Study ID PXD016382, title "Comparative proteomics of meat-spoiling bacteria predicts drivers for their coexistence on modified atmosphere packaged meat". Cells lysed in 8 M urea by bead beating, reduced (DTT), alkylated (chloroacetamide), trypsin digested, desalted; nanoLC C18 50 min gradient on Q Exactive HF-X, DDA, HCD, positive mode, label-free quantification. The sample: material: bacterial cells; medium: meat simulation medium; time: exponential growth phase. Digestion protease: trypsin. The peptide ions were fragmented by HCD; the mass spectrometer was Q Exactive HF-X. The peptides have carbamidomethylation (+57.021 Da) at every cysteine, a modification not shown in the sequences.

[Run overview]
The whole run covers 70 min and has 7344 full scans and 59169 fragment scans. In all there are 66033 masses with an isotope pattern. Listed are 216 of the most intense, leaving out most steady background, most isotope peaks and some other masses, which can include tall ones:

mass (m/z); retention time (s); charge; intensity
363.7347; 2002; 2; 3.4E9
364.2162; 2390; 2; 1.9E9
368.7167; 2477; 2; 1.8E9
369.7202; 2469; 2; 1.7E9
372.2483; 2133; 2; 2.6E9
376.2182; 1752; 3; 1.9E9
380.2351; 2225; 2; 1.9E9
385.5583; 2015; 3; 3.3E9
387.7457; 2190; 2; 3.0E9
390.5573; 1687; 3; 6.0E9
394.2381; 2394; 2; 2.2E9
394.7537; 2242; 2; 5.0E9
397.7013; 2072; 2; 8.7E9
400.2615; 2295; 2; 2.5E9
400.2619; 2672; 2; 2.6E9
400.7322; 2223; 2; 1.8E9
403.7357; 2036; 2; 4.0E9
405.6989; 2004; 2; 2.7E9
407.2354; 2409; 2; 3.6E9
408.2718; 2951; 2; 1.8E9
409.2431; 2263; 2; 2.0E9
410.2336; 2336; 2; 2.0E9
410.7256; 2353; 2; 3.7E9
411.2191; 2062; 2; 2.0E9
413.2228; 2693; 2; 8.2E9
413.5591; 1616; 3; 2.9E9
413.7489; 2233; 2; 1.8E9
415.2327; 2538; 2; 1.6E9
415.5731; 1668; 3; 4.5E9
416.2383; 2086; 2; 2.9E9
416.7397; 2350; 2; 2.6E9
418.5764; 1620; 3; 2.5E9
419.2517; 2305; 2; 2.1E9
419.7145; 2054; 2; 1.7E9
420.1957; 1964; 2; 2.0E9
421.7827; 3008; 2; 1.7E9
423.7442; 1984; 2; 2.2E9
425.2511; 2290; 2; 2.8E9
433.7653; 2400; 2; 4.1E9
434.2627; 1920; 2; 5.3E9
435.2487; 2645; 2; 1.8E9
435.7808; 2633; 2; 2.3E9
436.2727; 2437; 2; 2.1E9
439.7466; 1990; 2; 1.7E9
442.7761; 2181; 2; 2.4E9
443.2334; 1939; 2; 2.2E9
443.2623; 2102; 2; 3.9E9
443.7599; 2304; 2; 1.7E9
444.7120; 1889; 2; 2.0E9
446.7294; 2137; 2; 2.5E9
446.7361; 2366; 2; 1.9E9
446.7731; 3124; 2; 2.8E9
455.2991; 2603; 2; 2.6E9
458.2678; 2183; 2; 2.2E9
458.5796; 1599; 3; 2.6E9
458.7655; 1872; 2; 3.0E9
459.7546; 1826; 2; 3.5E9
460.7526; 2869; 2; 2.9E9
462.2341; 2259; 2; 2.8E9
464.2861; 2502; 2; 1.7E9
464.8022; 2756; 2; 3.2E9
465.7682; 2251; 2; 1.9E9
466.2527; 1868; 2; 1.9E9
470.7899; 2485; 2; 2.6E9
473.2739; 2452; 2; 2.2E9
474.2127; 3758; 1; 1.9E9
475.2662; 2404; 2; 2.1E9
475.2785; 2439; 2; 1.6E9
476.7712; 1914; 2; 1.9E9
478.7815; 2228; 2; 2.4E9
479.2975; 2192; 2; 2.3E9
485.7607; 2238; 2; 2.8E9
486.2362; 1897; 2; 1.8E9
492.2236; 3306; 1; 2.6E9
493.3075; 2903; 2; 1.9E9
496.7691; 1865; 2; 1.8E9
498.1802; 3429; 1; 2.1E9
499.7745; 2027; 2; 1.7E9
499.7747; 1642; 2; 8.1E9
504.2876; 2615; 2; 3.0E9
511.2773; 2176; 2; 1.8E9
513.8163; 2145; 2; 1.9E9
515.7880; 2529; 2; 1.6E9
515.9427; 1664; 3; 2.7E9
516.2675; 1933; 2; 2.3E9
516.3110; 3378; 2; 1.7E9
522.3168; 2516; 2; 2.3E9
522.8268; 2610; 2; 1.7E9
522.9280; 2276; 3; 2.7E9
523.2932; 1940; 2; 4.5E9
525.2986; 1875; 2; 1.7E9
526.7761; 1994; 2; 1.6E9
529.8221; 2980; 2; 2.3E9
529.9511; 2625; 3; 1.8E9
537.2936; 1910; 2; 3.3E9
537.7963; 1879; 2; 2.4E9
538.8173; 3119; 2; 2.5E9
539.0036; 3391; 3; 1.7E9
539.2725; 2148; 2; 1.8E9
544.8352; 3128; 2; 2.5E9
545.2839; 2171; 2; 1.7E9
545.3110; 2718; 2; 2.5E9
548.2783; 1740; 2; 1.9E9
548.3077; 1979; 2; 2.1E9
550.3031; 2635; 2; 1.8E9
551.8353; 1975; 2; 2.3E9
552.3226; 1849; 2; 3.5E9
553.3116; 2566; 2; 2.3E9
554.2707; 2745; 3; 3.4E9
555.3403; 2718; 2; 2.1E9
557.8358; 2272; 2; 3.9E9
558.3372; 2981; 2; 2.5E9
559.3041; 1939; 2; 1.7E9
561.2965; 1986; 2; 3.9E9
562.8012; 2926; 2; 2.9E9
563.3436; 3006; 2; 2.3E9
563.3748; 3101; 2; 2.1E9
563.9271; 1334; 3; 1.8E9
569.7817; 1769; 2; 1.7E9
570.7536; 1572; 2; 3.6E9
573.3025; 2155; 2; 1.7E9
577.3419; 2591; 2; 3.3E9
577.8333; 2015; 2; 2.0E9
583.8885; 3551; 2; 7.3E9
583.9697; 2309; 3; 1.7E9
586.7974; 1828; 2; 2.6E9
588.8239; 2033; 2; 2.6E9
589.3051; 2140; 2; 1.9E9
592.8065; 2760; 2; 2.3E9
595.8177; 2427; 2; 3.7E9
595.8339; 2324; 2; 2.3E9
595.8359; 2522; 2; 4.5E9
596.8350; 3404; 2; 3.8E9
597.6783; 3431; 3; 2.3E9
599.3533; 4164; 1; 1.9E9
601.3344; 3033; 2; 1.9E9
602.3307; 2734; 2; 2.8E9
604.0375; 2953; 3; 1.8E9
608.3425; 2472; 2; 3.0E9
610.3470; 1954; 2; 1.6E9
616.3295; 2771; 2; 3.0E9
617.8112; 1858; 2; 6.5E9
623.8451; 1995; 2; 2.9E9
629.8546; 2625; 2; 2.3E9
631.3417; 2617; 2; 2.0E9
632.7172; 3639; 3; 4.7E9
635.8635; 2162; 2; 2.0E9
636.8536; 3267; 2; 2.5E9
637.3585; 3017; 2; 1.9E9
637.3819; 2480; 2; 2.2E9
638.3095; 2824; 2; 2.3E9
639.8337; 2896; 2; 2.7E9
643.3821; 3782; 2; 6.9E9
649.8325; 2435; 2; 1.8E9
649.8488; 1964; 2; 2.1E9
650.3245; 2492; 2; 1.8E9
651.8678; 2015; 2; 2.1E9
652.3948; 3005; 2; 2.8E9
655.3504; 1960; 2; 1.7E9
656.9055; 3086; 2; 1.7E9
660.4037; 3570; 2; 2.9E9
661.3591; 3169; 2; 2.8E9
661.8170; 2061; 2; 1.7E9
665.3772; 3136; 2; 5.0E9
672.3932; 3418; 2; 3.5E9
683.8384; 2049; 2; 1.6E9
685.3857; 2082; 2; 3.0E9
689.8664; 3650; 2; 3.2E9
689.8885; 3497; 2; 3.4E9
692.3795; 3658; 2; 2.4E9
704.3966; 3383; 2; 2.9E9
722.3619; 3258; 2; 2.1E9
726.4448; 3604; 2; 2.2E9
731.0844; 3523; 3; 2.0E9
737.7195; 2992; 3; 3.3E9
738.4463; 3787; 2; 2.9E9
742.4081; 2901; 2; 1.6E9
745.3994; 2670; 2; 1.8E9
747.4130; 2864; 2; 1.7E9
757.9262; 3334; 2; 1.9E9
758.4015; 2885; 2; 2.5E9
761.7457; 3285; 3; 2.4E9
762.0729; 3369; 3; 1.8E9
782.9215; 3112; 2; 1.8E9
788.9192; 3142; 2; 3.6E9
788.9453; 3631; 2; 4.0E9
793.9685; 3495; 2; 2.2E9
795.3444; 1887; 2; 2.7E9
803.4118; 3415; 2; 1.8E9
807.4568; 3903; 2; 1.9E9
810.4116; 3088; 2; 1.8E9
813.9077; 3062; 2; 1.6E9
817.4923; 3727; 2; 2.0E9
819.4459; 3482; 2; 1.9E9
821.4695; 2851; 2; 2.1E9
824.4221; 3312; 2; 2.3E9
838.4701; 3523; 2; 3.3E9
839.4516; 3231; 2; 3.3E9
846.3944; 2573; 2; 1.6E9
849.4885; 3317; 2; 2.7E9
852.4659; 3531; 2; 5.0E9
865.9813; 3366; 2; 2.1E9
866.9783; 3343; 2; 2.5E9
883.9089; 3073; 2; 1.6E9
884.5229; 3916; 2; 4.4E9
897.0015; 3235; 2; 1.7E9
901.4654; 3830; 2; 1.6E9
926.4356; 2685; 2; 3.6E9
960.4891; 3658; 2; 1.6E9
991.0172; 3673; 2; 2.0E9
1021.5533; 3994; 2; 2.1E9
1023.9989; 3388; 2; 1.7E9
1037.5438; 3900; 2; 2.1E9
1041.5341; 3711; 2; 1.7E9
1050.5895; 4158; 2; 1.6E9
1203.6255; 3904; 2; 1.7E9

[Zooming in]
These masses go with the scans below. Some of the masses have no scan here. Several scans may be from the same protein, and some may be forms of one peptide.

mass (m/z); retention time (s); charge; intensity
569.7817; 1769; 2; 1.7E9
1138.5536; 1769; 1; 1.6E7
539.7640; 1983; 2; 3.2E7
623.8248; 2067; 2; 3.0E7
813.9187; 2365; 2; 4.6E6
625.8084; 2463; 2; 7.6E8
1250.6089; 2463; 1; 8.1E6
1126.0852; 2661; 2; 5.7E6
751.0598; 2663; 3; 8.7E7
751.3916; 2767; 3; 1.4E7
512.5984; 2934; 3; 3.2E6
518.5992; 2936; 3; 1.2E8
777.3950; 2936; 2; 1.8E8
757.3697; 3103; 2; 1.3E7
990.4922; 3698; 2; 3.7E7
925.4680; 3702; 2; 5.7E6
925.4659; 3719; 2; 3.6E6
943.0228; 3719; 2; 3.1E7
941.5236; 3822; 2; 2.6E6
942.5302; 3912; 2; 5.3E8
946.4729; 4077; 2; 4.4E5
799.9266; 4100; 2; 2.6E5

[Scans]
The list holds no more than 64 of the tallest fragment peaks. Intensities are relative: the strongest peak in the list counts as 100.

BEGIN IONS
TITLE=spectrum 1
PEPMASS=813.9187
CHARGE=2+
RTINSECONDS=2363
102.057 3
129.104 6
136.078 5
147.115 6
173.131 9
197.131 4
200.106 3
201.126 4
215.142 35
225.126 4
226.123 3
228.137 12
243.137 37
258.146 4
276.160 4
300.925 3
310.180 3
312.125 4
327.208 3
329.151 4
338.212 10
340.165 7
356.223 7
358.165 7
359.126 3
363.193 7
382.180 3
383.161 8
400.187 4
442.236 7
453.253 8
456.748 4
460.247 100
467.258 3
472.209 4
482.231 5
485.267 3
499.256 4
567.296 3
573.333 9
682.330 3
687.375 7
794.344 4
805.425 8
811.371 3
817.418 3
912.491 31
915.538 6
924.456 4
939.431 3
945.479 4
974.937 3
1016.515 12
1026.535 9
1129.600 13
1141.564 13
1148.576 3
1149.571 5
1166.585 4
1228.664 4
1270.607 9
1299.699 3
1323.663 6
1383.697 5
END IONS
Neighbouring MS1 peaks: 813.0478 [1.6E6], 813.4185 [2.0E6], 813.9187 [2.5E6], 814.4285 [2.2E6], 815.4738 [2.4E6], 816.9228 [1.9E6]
First choice: EILEDNPQNIPSEK with an M+1 precursor
Estimated probability: 90%
Fragment annotation: y1 = 147.12 | y2 = 276.16 | y3 = 363.19 | y4 = 460.25 | y5 = 573.33 | y6 = 687.38 | y8 = 912.49 | y8++ = 456.75 | y9 = 1026.54 | y10 = 1141.56 | y11 = 1270.61 | y12 = 1383.70 | b2 = 243.14 | b3 = 356.22 | b4 = 485.27 | b10 = 1166.59 | y1-H2O = 129.10 | y2-H2O = 258.15 | y4-H2O = 442.24 | b2-H2O = 225.13 | b3-H2O = 338.21 | b4-H2O = 467.26 | b10-H2O = 1148.58 | a1 = 102.06 | a2 = 215.14 | internal PQ = 226.12 | internal NI = 228.14 | internal NPQ = 340.17 | internal LED = 358.17 | internal EDN = 359.13 | internal PQNI = 453.25 | internal LEDN = 472.21 | b10-H2O M+1 = 1149.57

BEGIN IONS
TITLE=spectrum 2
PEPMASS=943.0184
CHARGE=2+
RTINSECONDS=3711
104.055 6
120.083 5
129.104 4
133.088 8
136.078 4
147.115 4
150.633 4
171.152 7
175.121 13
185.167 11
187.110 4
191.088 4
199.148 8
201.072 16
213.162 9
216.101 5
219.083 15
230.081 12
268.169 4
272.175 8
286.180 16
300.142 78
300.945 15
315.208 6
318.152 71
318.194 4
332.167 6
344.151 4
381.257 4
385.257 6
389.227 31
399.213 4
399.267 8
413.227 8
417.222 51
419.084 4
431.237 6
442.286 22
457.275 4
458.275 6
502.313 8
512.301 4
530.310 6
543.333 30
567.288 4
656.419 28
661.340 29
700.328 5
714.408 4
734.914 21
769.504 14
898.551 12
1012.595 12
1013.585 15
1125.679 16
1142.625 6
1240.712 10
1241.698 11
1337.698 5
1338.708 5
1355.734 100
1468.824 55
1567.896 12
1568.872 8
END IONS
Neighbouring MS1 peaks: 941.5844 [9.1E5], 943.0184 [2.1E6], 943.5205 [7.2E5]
First choice: MSVVIN[+0.9840]DLNEIITGPLR
Estimated probability: 95%
Fragment annotation: y1 = 175.12 | y3 = 385.26 | y4 = 442.29 | y5 = 543.33 | y6 = 656.42 | y7 = 769.50 | y8 = 898.55 | y9 = 1012.60 | y10 = 1125.68 | y11 = 1240.71 | y12 = 1355.73 | y13 = 1468.82 | y13++ = 734.91 | y14 = 1567.90 | b2 = 219.08 | b3 = 318.15 | b4 = 417.22 | b5 = 530.31 | y12-NH3 = 1338.71 | b2-H2O = 201.07 | b3-H2O = 300.14 | b4-H2O = 399.21 | b5-H2O = 512.30 | a2 = 191.09 | a4 = 389.23 | a5 = 502.31 | internal VV-CO = 171.15 | internal VI-CO = 185.17 | internal SV = 187.11 | internal VV = 199.15 | internal VI = 213.16 | internal GPL = 268.17 | internal SVV = 286.18 | internal IN[+0.9840]D = 344.15 | internal SVVI = 399.27 | internal EIIT = 457.28 | immonium M = 104.06

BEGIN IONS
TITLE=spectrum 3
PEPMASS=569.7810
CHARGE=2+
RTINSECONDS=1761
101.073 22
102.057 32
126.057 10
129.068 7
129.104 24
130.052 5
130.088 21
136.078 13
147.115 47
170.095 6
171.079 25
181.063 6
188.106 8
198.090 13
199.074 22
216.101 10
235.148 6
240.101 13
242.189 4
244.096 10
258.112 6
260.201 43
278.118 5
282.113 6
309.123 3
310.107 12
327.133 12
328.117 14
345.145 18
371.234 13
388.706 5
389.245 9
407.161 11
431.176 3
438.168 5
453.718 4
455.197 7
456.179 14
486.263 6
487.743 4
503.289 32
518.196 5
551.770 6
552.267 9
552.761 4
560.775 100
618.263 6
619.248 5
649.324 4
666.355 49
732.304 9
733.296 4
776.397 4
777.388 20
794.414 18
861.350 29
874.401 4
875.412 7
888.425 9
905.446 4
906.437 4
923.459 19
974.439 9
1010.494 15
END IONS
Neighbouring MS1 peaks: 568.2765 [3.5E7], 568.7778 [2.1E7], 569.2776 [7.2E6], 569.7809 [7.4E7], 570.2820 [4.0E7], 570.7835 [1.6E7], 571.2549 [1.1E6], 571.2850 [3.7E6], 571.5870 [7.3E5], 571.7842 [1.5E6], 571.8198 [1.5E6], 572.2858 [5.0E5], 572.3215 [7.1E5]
First choice: QSEQYNELK
Estimated probability: 99%
Fragment annotation: y1 = 147.12 | y2 = 260.20 | y3 = 389.25 | y4 = 503.29 | y5 = 666.36 | y6 = 794.41 | y7 = 923.46 | y8 = 1010.49 | b2 = 216.10 | b3 = 345.15 | y1-H2O = 129.10 | y1-NH3 = 130.09 | y2-H2O = 242.19 | y3-H2O = 371.23 | y4-NH3 = 486.26 | y5-NH3 = 649.32 | y6-H2O = 776.40 | y6-NH3 = 777.39 | y6-H2O++ = 388.71 | y7-H2O = 905.45 | y7-NH3 = 906.44 | y7-NH3++ = 453.72 | b2-H2O = 198.09 | b2-NH3 = 199.07 | b3-H2O = 327.13 | b3-NH3 = 328.12 | b4-H2O = 455.20 | b4-NH3 = 456.18 | b5-H2O = 618.26 | b5-NH3 = 619.25 | b6-H2O = 732.30 | b6-NH3 = 733.30 | b7-H2O = 861.35 | b8-H2O = 974.44 | a1 = 101.07 | a2 = 188.11 | p-H2O++ = 560.78 | internal EQ-H2O = 240.10 | internal NE = 244.10 | internal EQ = 258.11 | internal YN = 278.12 | internal YNE = 407.16 | immonium E = 102.06 | immonium Y = 136.08

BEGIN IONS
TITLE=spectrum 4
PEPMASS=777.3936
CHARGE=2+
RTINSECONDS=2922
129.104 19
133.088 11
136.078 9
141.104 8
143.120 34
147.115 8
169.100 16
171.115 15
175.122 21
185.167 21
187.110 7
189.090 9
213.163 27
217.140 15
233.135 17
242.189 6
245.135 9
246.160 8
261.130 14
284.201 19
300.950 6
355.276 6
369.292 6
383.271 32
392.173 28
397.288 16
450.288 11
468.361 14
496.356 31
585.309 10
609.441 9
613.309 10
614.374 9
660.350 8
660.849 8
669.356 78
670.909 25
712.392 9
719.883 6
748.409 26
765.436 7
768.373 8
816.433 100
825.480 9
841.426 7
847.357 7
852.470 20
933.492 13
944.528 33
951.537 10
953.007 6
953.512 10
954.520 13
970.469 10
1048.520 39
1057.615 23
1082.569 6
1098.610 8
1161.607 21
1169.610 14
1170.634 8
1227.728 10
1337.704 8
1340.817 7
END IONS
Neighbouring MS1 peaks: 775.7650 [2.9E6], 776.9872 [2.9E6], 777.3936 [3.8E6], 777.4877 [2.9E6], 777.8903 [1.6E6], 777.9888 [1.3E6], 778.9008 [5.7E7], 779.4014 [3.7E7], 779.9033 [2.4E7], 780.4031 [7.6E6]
First choice: DTPASQELFDKFR
Estimated probability: 99%
Fragment annotation: y1 = 175.12 | y3 = 450.29 | y5 = 712.39 | y6 = 825.48 | y7 = 954.52 | y8 = 1082.57 | y9 = 1169.61 | y9++ = 585.31 | y11 = 1337.70 | y11++ = 669.36 | y12++ = 719.88 | y11-H2O++ = 660.35 | y11-NH3++ = 660.85 | a2 = 189.09

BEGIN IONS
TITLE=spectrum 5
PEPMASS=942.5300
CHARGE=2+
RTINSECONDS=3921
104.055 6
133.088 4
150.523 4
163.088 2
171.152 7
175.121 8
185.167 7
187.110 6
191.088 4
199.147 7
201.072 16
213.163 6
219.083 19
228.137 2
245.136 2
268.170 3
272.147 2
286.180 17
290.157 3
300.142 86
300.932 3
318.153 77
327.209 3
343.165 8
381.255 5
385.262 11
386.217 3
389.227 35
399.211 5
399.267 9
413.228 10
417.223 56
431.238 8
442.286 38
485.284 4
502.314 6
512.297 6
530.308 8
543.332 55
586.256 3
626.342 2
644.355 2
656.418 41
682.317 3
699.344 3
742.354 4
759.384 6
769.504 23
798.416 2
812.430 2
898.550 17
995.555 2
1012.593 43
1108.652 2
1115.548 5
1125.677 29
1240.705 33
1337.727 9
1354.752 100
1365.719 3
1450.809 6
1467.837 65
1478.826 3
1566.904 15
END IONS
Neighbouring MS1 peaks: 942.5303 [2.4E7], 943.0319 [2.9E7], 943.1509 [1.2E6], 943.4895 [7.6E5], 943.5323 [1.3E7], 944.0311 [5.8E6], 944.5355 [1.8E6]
Compared with scan 2, the neutral mass is about 0.98 Da lighter. Shared peaks include scan 2's y4, y5, y6, y7, y8, y9, y10 and y11. Moved by the same mass: scan 2's y12 to 1354.75, y13 to 1467.84, y14 to 1566.90.
First choice: MSVVINDLNEIITGPLR
Estimated probability: 99%
Fragment annotation: y1 = 175.12 | y3 = 385.26 | y4 = 442.29 | y5 = 543.33 | y6 = 656.42 | y7 = 769.50 | y8 = 898.55 | y9 = 1012.59 | y10 = 1125.68 | y11 = 1240.71 | y12 = 1354.75 | y13 = 1467.84 | y14 = 1566.90 | b2 = 219.08 | b3 = 318.15 | b4 = 417.22 | b5 = 530.31 | b6 = 644.36 | b7 = 759.38 | b10 = 1115.55 | y10-NH3 = 1108.65 | y12-NH3 = 1337.73 | y13-NH3 = 1450.81 | b2-H2O = 201.07 | b3-H2O = 300.14 | b4-H2O = 399.21 | b5-H2O = 512.30 | b6-H2O = 626.34 | b7-NH3 = 742.35 | a2 = 191.09 | a3 = 290.16 | a4 = 389.23 | a5 = 502.31 | internal VV-CO = 171.15 | internal VI-CO = 185.17 | internal SV = 187.11 | internal VV = 199.15 | internal VI = 213.16 | internal IN = 228.14 | internal GPL = 268.17 | internal SVV = 286.18 | internal VIN = 327.21 | internal IND = 343.17 | internal SVVI = 399.27 | immonium M = 104.06

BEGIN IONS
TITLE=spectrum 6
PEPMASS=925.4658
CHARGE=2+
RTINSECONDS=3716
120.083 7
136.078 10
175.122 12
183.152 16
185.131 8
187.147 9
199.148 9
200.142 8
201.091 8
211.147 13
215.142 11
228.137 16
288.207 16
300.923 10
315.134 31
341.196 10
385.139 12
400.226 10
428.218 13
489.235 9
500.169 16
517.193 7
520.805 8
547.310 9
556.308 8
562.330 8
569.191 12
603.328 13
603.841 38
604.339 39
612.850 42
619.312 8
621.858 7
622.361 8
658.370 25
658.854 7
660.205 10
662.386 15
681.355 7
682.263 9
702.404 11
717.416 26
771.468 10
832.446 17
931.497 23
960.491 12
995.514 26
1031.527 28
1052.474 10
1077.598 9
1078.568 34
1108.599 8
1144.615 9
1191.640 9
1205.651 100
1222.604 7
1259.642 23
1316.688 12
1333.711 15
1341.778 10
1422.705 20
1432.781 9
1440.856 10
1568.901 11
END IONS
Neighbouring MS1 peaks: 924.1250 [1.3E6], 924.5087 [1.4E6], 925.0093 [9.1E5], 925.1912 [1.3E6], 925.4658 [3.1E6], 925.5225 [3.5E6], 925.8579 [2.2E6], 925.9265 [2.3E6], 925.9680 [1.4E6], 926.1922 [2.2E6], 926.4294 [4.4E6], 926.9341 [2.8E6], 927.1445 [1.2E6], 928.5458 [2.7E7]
First choice: AENLYDIANNLESN[+0.9840]LR
Estimated probability: 95%
Fragment annotation: y1 = 175.12 | y2 = 288.21 | y5 = 619.31 | y8 = 960.49 | y9 = 1031.53 | y10 = 1144.62 | y11 = 1259.64 | y12 = 1422.71 | b2 = 201.09 | b3 = 315.13 | b4 = 428.22 | a4 = 400.23 | immonium Y = 136.08

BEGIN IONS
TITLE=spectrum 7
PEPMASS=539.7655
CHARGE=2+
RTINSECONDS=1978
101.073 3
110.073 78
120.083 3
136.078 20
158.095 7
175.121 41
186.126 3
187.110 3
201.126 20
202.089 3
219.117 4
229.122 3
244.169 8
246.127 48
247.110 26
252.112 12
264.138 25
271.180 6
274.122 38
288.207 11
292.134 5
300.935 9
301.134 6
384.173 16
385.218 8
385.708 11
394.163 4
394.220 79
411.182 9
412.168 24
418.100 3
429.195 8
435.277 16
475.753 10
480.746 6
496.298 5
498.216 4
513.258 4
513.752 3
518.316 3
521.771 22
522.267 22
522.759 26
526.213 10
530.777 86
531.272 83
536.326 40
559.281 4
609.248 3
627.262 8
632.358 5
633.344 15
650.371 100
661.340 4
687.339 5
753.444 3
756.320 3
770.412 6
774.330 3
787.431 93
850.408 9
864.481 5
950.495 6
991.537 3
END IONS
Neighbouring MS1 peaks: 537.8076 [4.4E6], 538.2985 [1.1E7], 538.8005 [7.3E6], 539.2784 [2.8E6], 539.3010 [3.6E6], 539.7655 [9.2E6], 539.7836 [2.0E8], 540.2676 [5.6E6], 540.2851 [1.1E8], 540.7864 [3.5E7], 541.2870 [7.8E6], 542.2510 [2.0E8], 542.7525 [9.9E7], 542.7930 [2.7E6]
First choice: DLYQDEAPK
Estimated probability: 90%
Fragment annotation: y2 = 244.17 | y5 = 559.28 | y6 = 687.34 | y7 = 850.41 | b2 = 229.12 | a2 = 201.13 | immonium Q = 101.07 | immonium Y = 136.08
Apparently also in the isolation window: QYHNTFLR (2+), giving y1 = 175.12 | y2 = 288.21 | b2 = 292.13 | b3 = 429.20 | y3 = 435.28 | y4 = 536.33 | y5 = 650.37 | y6 = 787.43 | y7 = 950.50

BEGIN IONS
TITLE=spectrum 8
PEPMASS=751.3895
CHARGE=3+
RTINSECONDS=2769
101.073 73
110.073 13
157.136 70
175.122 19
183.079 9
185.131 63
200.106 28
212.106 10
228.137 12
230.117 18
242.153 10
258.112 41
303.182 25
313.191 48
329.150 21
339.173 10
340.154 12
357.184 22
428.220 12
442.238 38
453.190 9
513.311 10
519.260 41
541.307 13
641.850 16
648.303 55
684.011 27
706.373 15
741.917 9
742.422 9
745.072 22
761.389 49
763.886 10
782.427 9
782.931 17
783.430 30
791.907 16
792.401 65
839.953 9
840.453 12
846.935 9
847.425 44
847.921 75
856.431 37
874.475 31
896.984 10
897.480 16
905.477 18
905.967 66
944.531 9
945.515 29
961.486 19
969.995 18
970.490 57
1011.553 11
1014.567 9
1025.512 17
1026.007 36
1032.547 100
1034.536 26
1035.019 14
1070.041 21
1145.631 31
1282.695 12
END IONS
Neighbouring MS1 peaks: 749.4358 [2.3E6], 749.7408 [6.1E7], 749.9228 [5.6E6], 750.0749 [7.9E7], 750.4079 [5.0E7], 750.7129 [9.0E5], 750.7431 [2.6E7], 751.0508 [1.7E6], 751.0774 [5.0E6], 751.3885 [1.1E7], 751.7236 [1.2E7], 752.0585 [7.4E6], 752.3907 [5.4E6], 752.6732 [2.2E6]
First choice: LAQEVQGN[+0.9840]EHISALIESEQR
Estimated probability: 98%
Fragment annotation: y1 = 175.12 | y2 = 303.18 | y4 = 519.26 | y5 = 648.30 | y6 = 761.39 | y7 = 874.48 | y8 = 945.52 | y9 = 1032.55 | y10 = 1145.63 | y11 = 1282.70 | y11++ = 641.85 | y12++ = 706.37 | y13++ = 763.89 | y14++ = 792.40 | y15++ = 856.43 | y16++ = 905.97 | y17++ = 970.49 | y19++ = 1070.04 | b2 = 185.13 | b3 = 313.19 | b4 = 442.24 | b5 = 541.31 | y15-H2O++ = 847.43 | y15-NH3++ = 847.92 | y17-H2O++ = 961.49 | y18-H2O++ = 1025.51 | y18-NH3++ = 1026.01 | a2 = 157.14 | a5 = 513.31 | internal AQ = 200.11 | internal VQ = 228.14 | internal QE-CO = 230.12 | internal QE = 258.11 | internal AQE = 329.15 | internal QEV-H2O = 339.17 | internal QEV = 357.18 | internal AQEV = 428.22 | immonium Q = 101.07 | immonium H = 110.07

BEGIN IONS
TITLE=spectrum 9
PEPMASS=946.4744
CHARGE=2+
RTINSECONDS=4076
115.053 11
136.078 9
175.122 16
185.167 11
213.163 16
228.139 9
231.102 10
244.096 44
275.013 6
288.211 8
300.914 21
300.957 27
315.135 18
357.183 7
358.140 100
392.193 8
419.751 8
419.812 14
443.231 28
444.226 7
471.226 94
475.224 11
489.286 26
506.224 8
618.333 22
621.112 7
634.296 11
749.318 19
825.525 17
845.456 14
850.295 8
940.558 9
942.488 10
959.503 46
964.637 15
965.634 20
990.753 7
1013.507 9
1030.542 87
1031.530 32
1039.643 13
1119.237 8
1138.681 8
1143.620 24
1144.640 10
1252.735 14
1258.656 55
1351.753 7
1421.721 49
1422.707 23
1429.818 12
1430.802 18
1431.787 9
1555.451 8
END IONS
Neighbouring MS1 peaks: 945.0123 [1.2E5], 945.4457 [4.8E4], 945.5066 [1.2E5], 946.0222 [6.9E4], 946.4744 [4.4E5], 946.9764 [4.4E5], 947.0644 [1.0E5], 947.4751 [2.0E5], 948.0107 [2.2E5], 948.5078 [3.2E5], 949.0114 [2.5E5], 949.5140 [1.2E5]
First choice: [+43.0058]-AENLYDIANNLESNLR
Estimated probability: 90%
Fragment annotation: y1 = 175.12 | y2 = 288.21 | y4 = 489.29 | y5 = 618.33 | y7 = 845.46 | y8 = 959.50 | y9 = 1030.54 | y10 = 1143.62 | y11 = 1258.66 | y12 = 1421.72 | b1 = 115.05 | b2 = 244.10 | b3 = 358.14 | b4 = 471.23 | b5 = 634.30 | b6 = 749.32 | y8-NH3 = 942.49 | y9-NH3 = 1013.51 | a4 = 443.23 | internal NL = 228.14 | internal ENL = 357.18 | immonium Y = 136.08

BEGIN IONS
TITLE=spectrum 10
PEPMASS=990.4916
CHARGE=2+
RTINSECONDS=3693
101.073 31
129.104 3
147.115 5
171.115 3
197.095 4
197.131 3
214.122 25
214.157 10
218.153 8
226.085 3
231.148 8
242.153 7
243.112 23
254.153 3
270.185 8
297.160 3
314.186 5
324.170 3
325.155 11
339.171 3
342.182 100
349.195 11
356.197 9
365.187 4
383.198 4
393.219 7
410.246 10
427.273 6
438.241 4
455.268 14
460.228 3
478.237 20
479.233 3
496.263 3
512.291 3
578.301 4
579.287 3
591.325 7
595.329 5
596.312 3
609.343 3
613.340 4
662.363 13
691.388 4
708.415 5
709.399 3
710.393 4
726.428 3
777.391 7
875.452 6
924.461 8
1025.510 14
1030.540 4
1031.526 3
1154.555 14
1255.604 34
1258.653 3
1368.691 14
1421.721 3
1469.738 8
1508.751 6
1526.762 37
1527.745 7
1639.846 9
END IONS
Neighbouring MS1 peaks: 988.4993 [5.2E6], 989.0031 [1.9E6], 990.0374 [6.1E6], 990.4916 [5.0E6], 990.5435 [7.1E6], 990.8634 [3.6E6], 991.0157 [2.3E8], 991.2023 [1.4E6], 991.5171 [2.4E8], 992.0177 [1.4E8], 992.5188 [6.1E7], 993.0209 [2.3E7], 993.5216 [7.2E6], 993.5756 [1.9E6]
Compared with scan 9, this peptide measures about 88.03 Da heavier. Recurring here: scan 9's y9, y11 and y12.
First choice: MAENLYDIANNLESNLR
Estimated probability: 60%
Fragment annotation: y9 = 1030.54 | y11 = 1258.65 | y12 = 1421.72

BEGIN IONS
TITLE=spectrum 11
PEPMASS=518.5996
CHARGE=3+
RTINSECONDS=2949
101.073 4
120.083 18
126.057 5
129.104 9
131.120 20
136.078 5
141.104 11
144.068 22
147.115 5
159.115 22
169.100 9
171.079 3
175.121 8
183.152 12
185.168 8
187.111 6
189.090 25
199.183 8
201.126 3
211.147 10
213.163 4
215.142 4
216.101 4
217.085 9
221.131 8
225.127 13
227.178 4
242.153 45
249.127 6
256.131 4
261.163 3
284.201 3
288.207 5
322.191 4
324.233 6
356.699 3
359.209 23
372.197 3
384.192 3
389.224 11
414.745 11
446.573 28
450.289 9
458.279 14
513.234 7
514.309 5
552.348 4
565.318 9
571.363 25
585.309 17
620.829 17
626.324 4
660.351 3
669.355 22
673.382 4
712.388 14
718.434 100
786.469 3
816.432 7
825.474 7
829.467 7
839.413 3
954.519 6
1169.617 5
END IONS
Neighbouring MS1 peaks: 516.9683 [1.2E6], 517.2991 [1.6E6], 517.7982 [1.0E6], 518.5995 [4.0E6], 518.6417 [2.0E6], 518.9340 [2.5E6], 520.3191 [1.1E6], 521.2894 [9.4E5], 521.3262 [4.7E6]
Same neutral mass as scan 4, in a different charge state and at about the same time. The peaks in common include scan 4's y1, y3, y5, y6, y7, y9, y9++ and y11++.
First choice: DTPASQELFDKFR
Estimated probability: 99%
Fragment annotation: y1 = 175.12 | y2 = 322.19 | y3 = 450.29 | y4 = 565.32 | y5 = 712.39 | y5++ = 356.70 | y6 = 825.47 | y7 = 954.52 | y9 = 1169.62 | y9++ = 585.31 | y10++ = 620.83 | y11++ = 669.36 | y11+++ = 446.57 | b2 = 217.09 | y11-H2O++ = 660.35 | a2 = 189.09 | internal PAS = 256.13 | internal PASQ = 384.19 | internal PASQEL = 626.32 | immonium Q = 101.07 | immonium F = 120.08

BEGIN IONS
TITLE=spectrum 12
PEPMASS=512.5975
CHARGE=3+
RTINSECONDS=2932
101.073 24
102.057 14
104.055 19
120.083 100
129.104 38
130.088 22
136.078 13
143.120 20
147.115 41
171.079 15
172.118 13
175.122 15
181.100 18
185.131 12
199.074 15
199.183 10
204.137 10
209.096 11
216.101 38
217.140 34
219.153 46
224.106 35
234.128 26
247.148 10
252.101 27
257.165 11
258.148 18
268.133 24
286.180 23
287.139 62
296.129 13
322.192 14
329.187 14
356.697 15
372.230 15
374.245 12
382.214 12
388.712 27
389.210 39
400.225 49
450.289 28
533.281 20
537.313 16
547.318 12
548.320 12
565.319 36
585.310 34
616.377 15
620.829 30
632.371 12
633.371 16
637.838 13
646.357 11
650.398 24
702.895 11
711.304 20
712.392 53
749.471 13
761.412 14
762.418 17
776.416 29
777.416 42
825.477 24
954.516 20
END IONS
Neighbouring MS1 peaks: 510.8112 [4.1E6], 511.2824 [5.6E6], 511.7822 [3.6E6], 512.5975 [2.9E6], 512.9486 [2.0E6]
First choice: D[-18.0106]TPASQELFDKFR
Estimated probability: 45%
Competing matches: DT[-18.0106]PASQELFDKFR [45%]
Localization is not certain.
Fragment annotation, assuming the first: y1 = 175.12 | y2 = 322.19 | y3 = 450.29 | y4 = 565.32 | y5 = 712.39 | y5++ = 356.70 | y6 = 825.48 | y7 = 954.52 | y9++ = 585.31 | y10++ = 620.83 | b2 = 199.07 | b3 = 296.13 | b7 = 711.30 | y8-NH3++ = 533.28 | a2 = 171.08 | a3 = 268.13 | internal ASQ = 287.14 | immonium Q = 101.07 | immonium E = 102.06 | immonium F = 120.08

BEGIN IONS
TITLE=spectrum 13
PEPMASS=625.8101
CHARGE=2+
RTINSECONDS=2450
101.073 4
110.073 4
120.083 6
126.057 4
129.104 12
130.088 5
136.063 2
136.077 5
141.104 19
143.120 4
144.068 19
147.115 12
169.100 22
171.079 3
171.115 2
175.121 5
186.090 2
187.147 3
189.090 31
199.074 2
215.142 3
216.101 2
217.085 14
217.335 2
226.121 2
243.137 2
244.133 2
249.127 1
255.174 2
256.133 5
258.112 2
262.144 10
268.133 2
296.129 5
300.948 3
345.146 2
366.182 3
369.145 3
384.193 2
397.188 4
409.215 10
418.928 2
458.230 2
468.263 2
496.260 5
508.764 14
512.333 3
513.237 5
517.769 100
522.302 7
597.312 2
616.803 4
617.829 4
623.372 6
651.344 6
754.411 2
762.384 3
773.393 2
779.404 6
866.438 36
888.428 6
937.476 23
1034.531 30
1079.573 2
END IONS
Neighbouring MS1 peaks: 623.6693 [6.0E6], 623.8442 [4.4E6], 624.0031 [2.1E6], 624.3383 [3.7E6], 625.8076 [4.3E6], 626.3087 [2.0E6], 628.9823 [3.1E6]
Relative to scan 4, this peptide measures about 303.17 Da lighter. Moved by the same mass: scan 4's y5 to 409.22 (y3 here), y6 to 522.30 (y4 here), y7 to 651.34 (y5 here), y8 to 779.40 (y6 here), y9 to 866.44 (y7 here).
First choice: DTPASQELFDK
Estimated probability: 99%
Fragment annotation: y1 = 147.12 | y2 = 262.14 | y3 = 409.22 | y4 = 522.30 | y5 = 651.34 | y6 = 779.40 | y7 = 866.44 | y8 = 937.48 | y9 = 1034.53 | y9++ = 517.77 | b2 = 217.09 | y1-H2O = 129.10 | y1-NH3 = 130.09 | y2-H2O = 244.13 | y6-NH3 = 762.38 | y9-H2O++ = 508.76 | b2-H2O = 199.07 | b3-H2O = 296.13 | a2 = 189.09 | p-H2O++ = 616.80 | internal PA-CO = 141.10 | internal PA = 169.10 | internal EL-CO = 215.14 | internal SQ = 216.10 | internal EL = 243.14 | internal PAS = 256.13 | internal QE = 258.11 | internal SQE = 345.15 | internal PASQ = 384.19 | internal SQEL = 458.23 | internal PASQE = 513.24 | immonium Q = 101.07 | immonium F = 120.08

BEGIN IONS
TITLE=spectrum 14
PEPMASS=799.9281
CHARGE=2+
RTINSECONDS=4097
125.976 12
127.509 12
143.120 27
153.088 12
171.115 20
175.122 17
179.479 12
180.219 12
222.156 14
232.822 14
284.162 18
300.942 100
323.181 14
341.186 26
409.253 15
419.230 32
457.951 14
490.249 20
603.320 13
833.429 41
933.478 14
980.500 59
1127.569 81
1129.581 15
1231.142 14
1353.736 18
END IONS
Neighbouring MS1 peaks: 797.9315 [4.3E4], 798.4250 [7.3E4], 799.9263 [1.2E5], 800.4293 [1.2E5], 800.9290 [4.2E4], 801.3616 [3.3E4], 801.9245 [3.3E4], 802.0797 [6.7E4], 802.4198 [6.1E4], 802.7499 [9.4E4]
First choice: GLSTLFFTELWER
Estimated probability: 99%
Fragment annotation: y1 = 175.12 | y3 = 490.25 | y6 = 833.43 | y7 = 980.50 | y8 = 1127.57 | b2 = 171.12 | b4-H2O = 341.19 | a2 = 143.12

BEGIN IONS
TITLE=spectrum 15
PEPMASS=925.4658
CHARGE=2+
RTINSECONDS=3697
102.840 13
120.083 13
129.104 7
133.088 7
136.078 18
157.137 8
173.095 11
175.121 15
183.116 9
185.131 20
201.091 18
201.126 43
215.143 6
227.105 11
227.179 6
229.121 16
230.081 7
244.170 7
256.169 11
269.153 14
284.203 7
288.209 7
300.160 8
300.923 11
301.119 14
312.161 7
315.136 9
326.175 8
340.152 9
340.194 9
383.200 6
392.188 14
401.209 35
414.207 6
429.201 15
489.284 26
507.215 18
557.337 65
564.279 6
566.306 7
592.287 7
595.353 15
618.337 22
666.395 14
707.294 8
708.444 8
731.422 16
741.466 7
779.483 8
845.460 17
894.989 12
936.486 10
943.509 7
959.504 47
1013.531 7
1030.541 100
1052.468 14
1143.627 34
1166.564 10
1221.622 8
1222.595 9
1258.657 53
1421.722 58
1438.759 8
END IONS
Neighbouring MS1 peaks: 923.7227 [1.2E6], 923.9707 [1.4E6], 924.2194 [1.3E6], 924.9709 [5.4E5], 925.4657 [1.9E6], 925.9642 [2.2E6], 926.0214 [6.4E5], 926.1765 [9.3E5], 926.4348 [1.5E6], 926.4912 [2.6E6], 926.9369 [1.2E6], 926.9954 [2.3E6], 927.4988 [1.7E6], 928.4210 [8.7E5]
The same precursor as scan 6 and at about the same time. A modification may sit on another residue here, which would move the fragments between the two sites. Shared peaks include that scan's b2, y1 and y2.
First choice: AEN[+0.9840]LYDIANNLESNLR
Estimated probability: 75%
Fragment annotation: y1 = 175.12 | y2 = 288.21 | y4 = 489.28 | y7 = 845.46 | y8 = 959.50 | y9 = 1030.54 | y10 = 1143.63 | y11 = 1258.66 | y12 = 1421.72 | b2 = 201.09 | b4 = 429.20 | b6 = 707.29 | a2 = 173.10 | a4 = 401.21 | internal IA-CO = 157.14 | internal IA = 185.13 | internal N[+0.9840]L-CO = 201.13 | internal N[+0.9840]L = 229.12 | internal DIA = 300.16 | internal N[+0.9840]LY = 392.19 | internal DIAN = 414.21 | internal N[+0.9840]LYD = 507.22 | immonium Y = 136.08

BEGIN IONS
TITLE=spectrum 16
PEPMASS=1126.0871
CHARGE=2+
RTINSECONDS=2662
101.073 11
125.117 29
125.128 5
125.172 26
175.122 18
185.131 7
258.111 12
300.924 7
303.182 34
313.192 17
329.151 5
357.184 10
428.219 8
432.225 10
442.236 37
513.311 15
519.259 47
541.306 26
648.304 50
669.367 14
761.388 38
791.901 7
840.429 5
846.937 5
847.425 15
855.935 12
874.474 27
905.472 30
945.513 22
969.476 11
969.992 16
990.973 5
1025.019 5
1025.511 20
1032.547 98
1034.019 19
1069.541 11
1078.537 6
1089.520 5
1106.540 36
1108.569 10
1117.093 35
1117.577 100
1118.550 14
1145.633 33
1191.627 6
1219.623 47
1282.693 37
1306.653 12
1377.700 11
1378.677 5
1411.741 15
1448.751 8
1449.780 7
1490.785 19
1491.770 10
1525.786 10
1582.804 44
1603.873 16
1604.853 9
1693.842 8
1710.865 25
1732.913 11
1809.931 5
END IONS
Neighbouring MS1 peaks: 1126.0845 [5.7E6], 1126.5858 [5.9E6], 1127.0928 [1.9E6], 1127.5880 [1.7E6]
Against scan 8, this peptide measures about 0.99 Da lighter. The peaks in common include scan 8's y4, y5, y6, y7, y8, y9, y10 and y11. Shifted by that mass, divided by the ion's charge: scan 8's y14++ to 791.90, y15++ to 855.94, y16++ to 905.47, y17++ to 969.99, y19++ to 1069.54.
First choice: LAQEVQGNEHISALIESEQR
Estimated probability: 99%
Fragment annotation: y1 = 175.12 | y2 = 303.18 | y3 = 432.23 | y4 = 519.26 | y5 = 648.30 | y6 = 761.39 | y7 = 874.47 | y8 = 945.51 | y9 = 1032.55 | y10 = 1145.63 | y11 = 1282.69 | y12 = 1411.74 | y13 = 1525.79 | y14 = 1582.80 | y14++ = 791.90 | y15 = 1710.87 | y15++ = 855.94 | y16 = 1809.93 | y16++ = 905.47 | y17++ = 969.99 | y18++ = 1034.02 | y19++ = 1069.54 | b2 = 185.13 | b3 = 313.19 | b4 = 442.24 | b5 = 541.31 | b6 = 669.37 | b8 = 840.43 | b9 = 969.48 | b10 = 1106.54 | b11 = 1219.62 | b12 = 1306.65 | b13 = 1377.70 | b14 = 1490.79 | b15 = 1603.87 | b16 = 1732.91 | y15-NH3 = 1693.84 | y15-H2O++ = 846.94 | y15-NH3++ = 847.43 | y18-H2O++ = 1025.02 | y18-NH3++ = 1025.51 | b10-NH3 = 1089.52 | a5 = 513.31 | a10 = 1078.54 | a11 = 1191.63 | p-NH3++ = 1117.58 | internal QE = 258.11 | internal AQE = 329.15 | internal QEV = 357.18 | internal AQEV = 428.22 | immonium Q = 101.07

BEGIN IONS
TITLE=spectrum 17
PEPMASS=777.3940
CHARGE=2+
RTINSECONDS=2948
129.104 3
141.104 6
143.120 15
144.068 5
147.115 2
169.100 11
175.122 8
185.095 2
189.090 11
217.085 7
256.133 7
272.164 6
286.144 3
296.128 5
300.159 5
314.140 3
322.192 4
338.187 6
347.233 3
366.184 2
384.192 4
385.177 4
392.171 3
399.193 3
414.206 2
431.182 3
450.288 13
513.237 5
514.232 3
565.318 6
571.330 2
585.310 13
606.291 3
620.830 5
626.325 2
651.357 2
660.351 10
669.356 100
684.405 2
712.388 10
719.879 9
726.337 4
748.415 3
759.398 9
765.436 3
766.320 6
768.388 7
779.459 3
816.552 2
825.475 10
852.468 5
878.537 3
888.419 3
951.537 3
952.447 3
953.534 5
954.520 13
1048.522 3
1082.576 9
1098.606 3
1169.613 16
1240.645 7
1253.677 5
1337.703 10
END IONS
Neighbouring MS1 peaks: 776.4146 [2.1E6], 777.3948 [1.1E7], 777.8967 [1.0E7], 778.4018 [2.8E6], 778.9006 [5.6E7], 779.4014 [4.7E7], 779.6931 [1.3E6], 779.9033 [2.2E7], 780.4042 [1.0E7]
Same precursor as scan 4 and at about the same time. Shared peaks include scan 4's y6, y7, y8, y9, y9++, y11, y11++ and y12++.
First choice: DTPASQELFDKFR
Estimated probability: 99%
Fragment annotation: y1 = 175.12 | y2 = 322.19 | y3 = 450.29 | y4 = 565.32 | y5 = 712.39 | y6 = 825.48 | y7 = 954.52 | y8 = 1082.58 | y9 = 1169.61 | y9++ = 585.31 | y10 = 1240.65 | y10++ = 620.83 | y11 = 1337.70 | y11++ = 669.36 | y12++ = 719.88 | b2 = 217.09 | b3 = 314.14 | b4 = 385.18 | y11-H2O++ = 660.35 | b3-H2O = 296.13 | a2 = 189.09 | a3 = 286.14 | p-H2O++ = 768.39 | internal PA-CO = 141.10 | internal PA = 169.10 | internal PAS = 256.13 | internal PASQ = 384.19 | internal PASQE = 513.24 | internal PASQEL = 626.33

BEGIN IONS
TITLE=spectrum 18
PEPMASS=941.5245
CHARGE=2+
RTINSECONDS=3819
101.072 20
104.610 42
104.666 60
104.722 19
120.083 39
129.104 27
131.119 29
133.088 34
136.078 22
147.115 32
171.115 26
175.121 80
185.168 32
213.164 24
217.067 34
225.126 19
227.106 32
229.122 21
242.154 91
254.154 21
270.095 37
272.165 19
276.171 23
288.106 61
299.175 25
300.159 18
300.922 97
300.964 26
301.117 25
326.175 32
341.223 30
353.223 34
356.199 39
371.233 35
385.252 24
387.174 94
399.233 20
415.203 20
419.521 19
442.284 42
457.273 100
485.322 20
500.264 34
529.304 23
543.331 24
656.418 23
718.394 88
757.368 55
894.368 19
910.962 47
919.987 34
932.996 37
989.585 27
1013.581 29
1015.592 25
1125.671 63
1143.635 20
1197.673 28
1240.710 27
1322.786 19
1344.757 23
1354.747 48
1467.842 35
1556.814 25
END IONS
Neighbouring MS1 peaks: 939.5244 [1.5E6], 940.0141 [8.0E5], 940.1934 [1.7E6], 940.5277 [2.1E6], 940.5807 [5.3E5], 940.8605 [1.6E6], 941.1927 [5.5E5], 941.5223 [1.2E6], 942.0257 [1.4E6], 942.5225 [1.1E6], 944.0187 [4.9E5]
Against scan 5, the neutral mass is about 2.01 Da lighter. Recurring here: that scan's y3, y4, y5, y6, y10, y11, y12 and y13. Moved by the same mass: that scan's b2 to 217.07, b4 to 415.20, b7 to 757.37.
First choice: M[+15.9949]S[-18.0106]VVINDLNEIITGPLR
Estimated probability: 85%
Fragment annotation: y1 = 175.12 | y3 = 385.25 | y4 = 442.28 | y5 = 543.33 | y6 = 656.42 | y10 = 1125.67 | y11 = 1240.71 | y12 = 1354.75 | y13 = 1467.84 | b2 = 217.07 | b4 = 415.20 | b7 = 757.37 | p-NH3++ = 933.00 | internal ITG-H2O = 254.15 | internal ITG = 272.17 | internal EIIT = 457.27

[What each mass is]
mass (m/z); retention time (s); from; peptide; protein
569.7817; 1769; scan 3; QSEQYNELK; yheA
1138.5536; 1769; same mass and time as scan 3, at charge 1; QSEQYNELK; yheA
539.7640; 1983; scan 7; DLYQDEAPK; yheA
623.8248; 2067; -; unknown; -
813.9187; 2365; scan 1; EILEDNPQNIPSEK with an M+1 precursor; Cell division protein FtsK (A0A291KJB9)
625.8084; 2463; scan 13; DTPASQELFDK; yheA
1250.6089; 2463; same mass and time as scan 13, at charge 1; DTPASQELFDK; yheA
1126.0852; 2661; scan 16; LAQEVQGNEHISALIESEQR; yheA
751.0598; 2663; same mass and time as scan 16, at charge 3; LAQEVQGNEHISALIESEQR; yheA
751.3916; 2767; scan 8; LAQEVQGN[+0.9840]EHISALIESEQR; yheA
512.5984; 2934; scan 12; D[-18.0106]TPASQELFDKFR (site uncertain); yheA
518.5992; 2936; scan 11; DTPASQELFDKFR; yheA
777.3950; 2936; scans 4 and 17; DTPASQELFDKFR; yheA
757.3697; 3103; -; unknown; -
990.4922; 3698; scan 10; MAENLYDIANNLESNLR (uncertain); yheA, if the peptide is right
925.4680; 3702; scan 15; AEN[+0.9840]LYDIANNLESNLR (uncertain); yheA, if the peptide is right
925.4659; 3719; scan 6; AENLYDIANNLESN[+0.9840]LR; yheA
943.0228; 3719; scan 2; MSVVIN[+0.9840]DLNEIITGPLR; yheA
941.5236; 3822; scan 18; M[+15.9949]S[-18.0106]VVINDLNEIITGPLR; yheA
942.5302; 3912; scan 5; MSVVINDLNEIITGPLR; yheA
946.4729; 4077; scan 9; [+43.0058]-AENLYDIANNLESNLR; yheA
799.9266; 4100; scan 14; GLSTLFFTELWER; dtpT

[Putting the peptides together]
- Scans 2, 3, 4, 5, 6, 7, 8, 9, 11, 12, 13, 16, 17 and 18: 7 peptides of UPF0342 protein BTBSAS_90085 (yheA, A0A1D2L2L8). These scans cover residues 2-26, 34-46 and 73-118 of its 119 residues. Scans 10 and 15 may belong here too.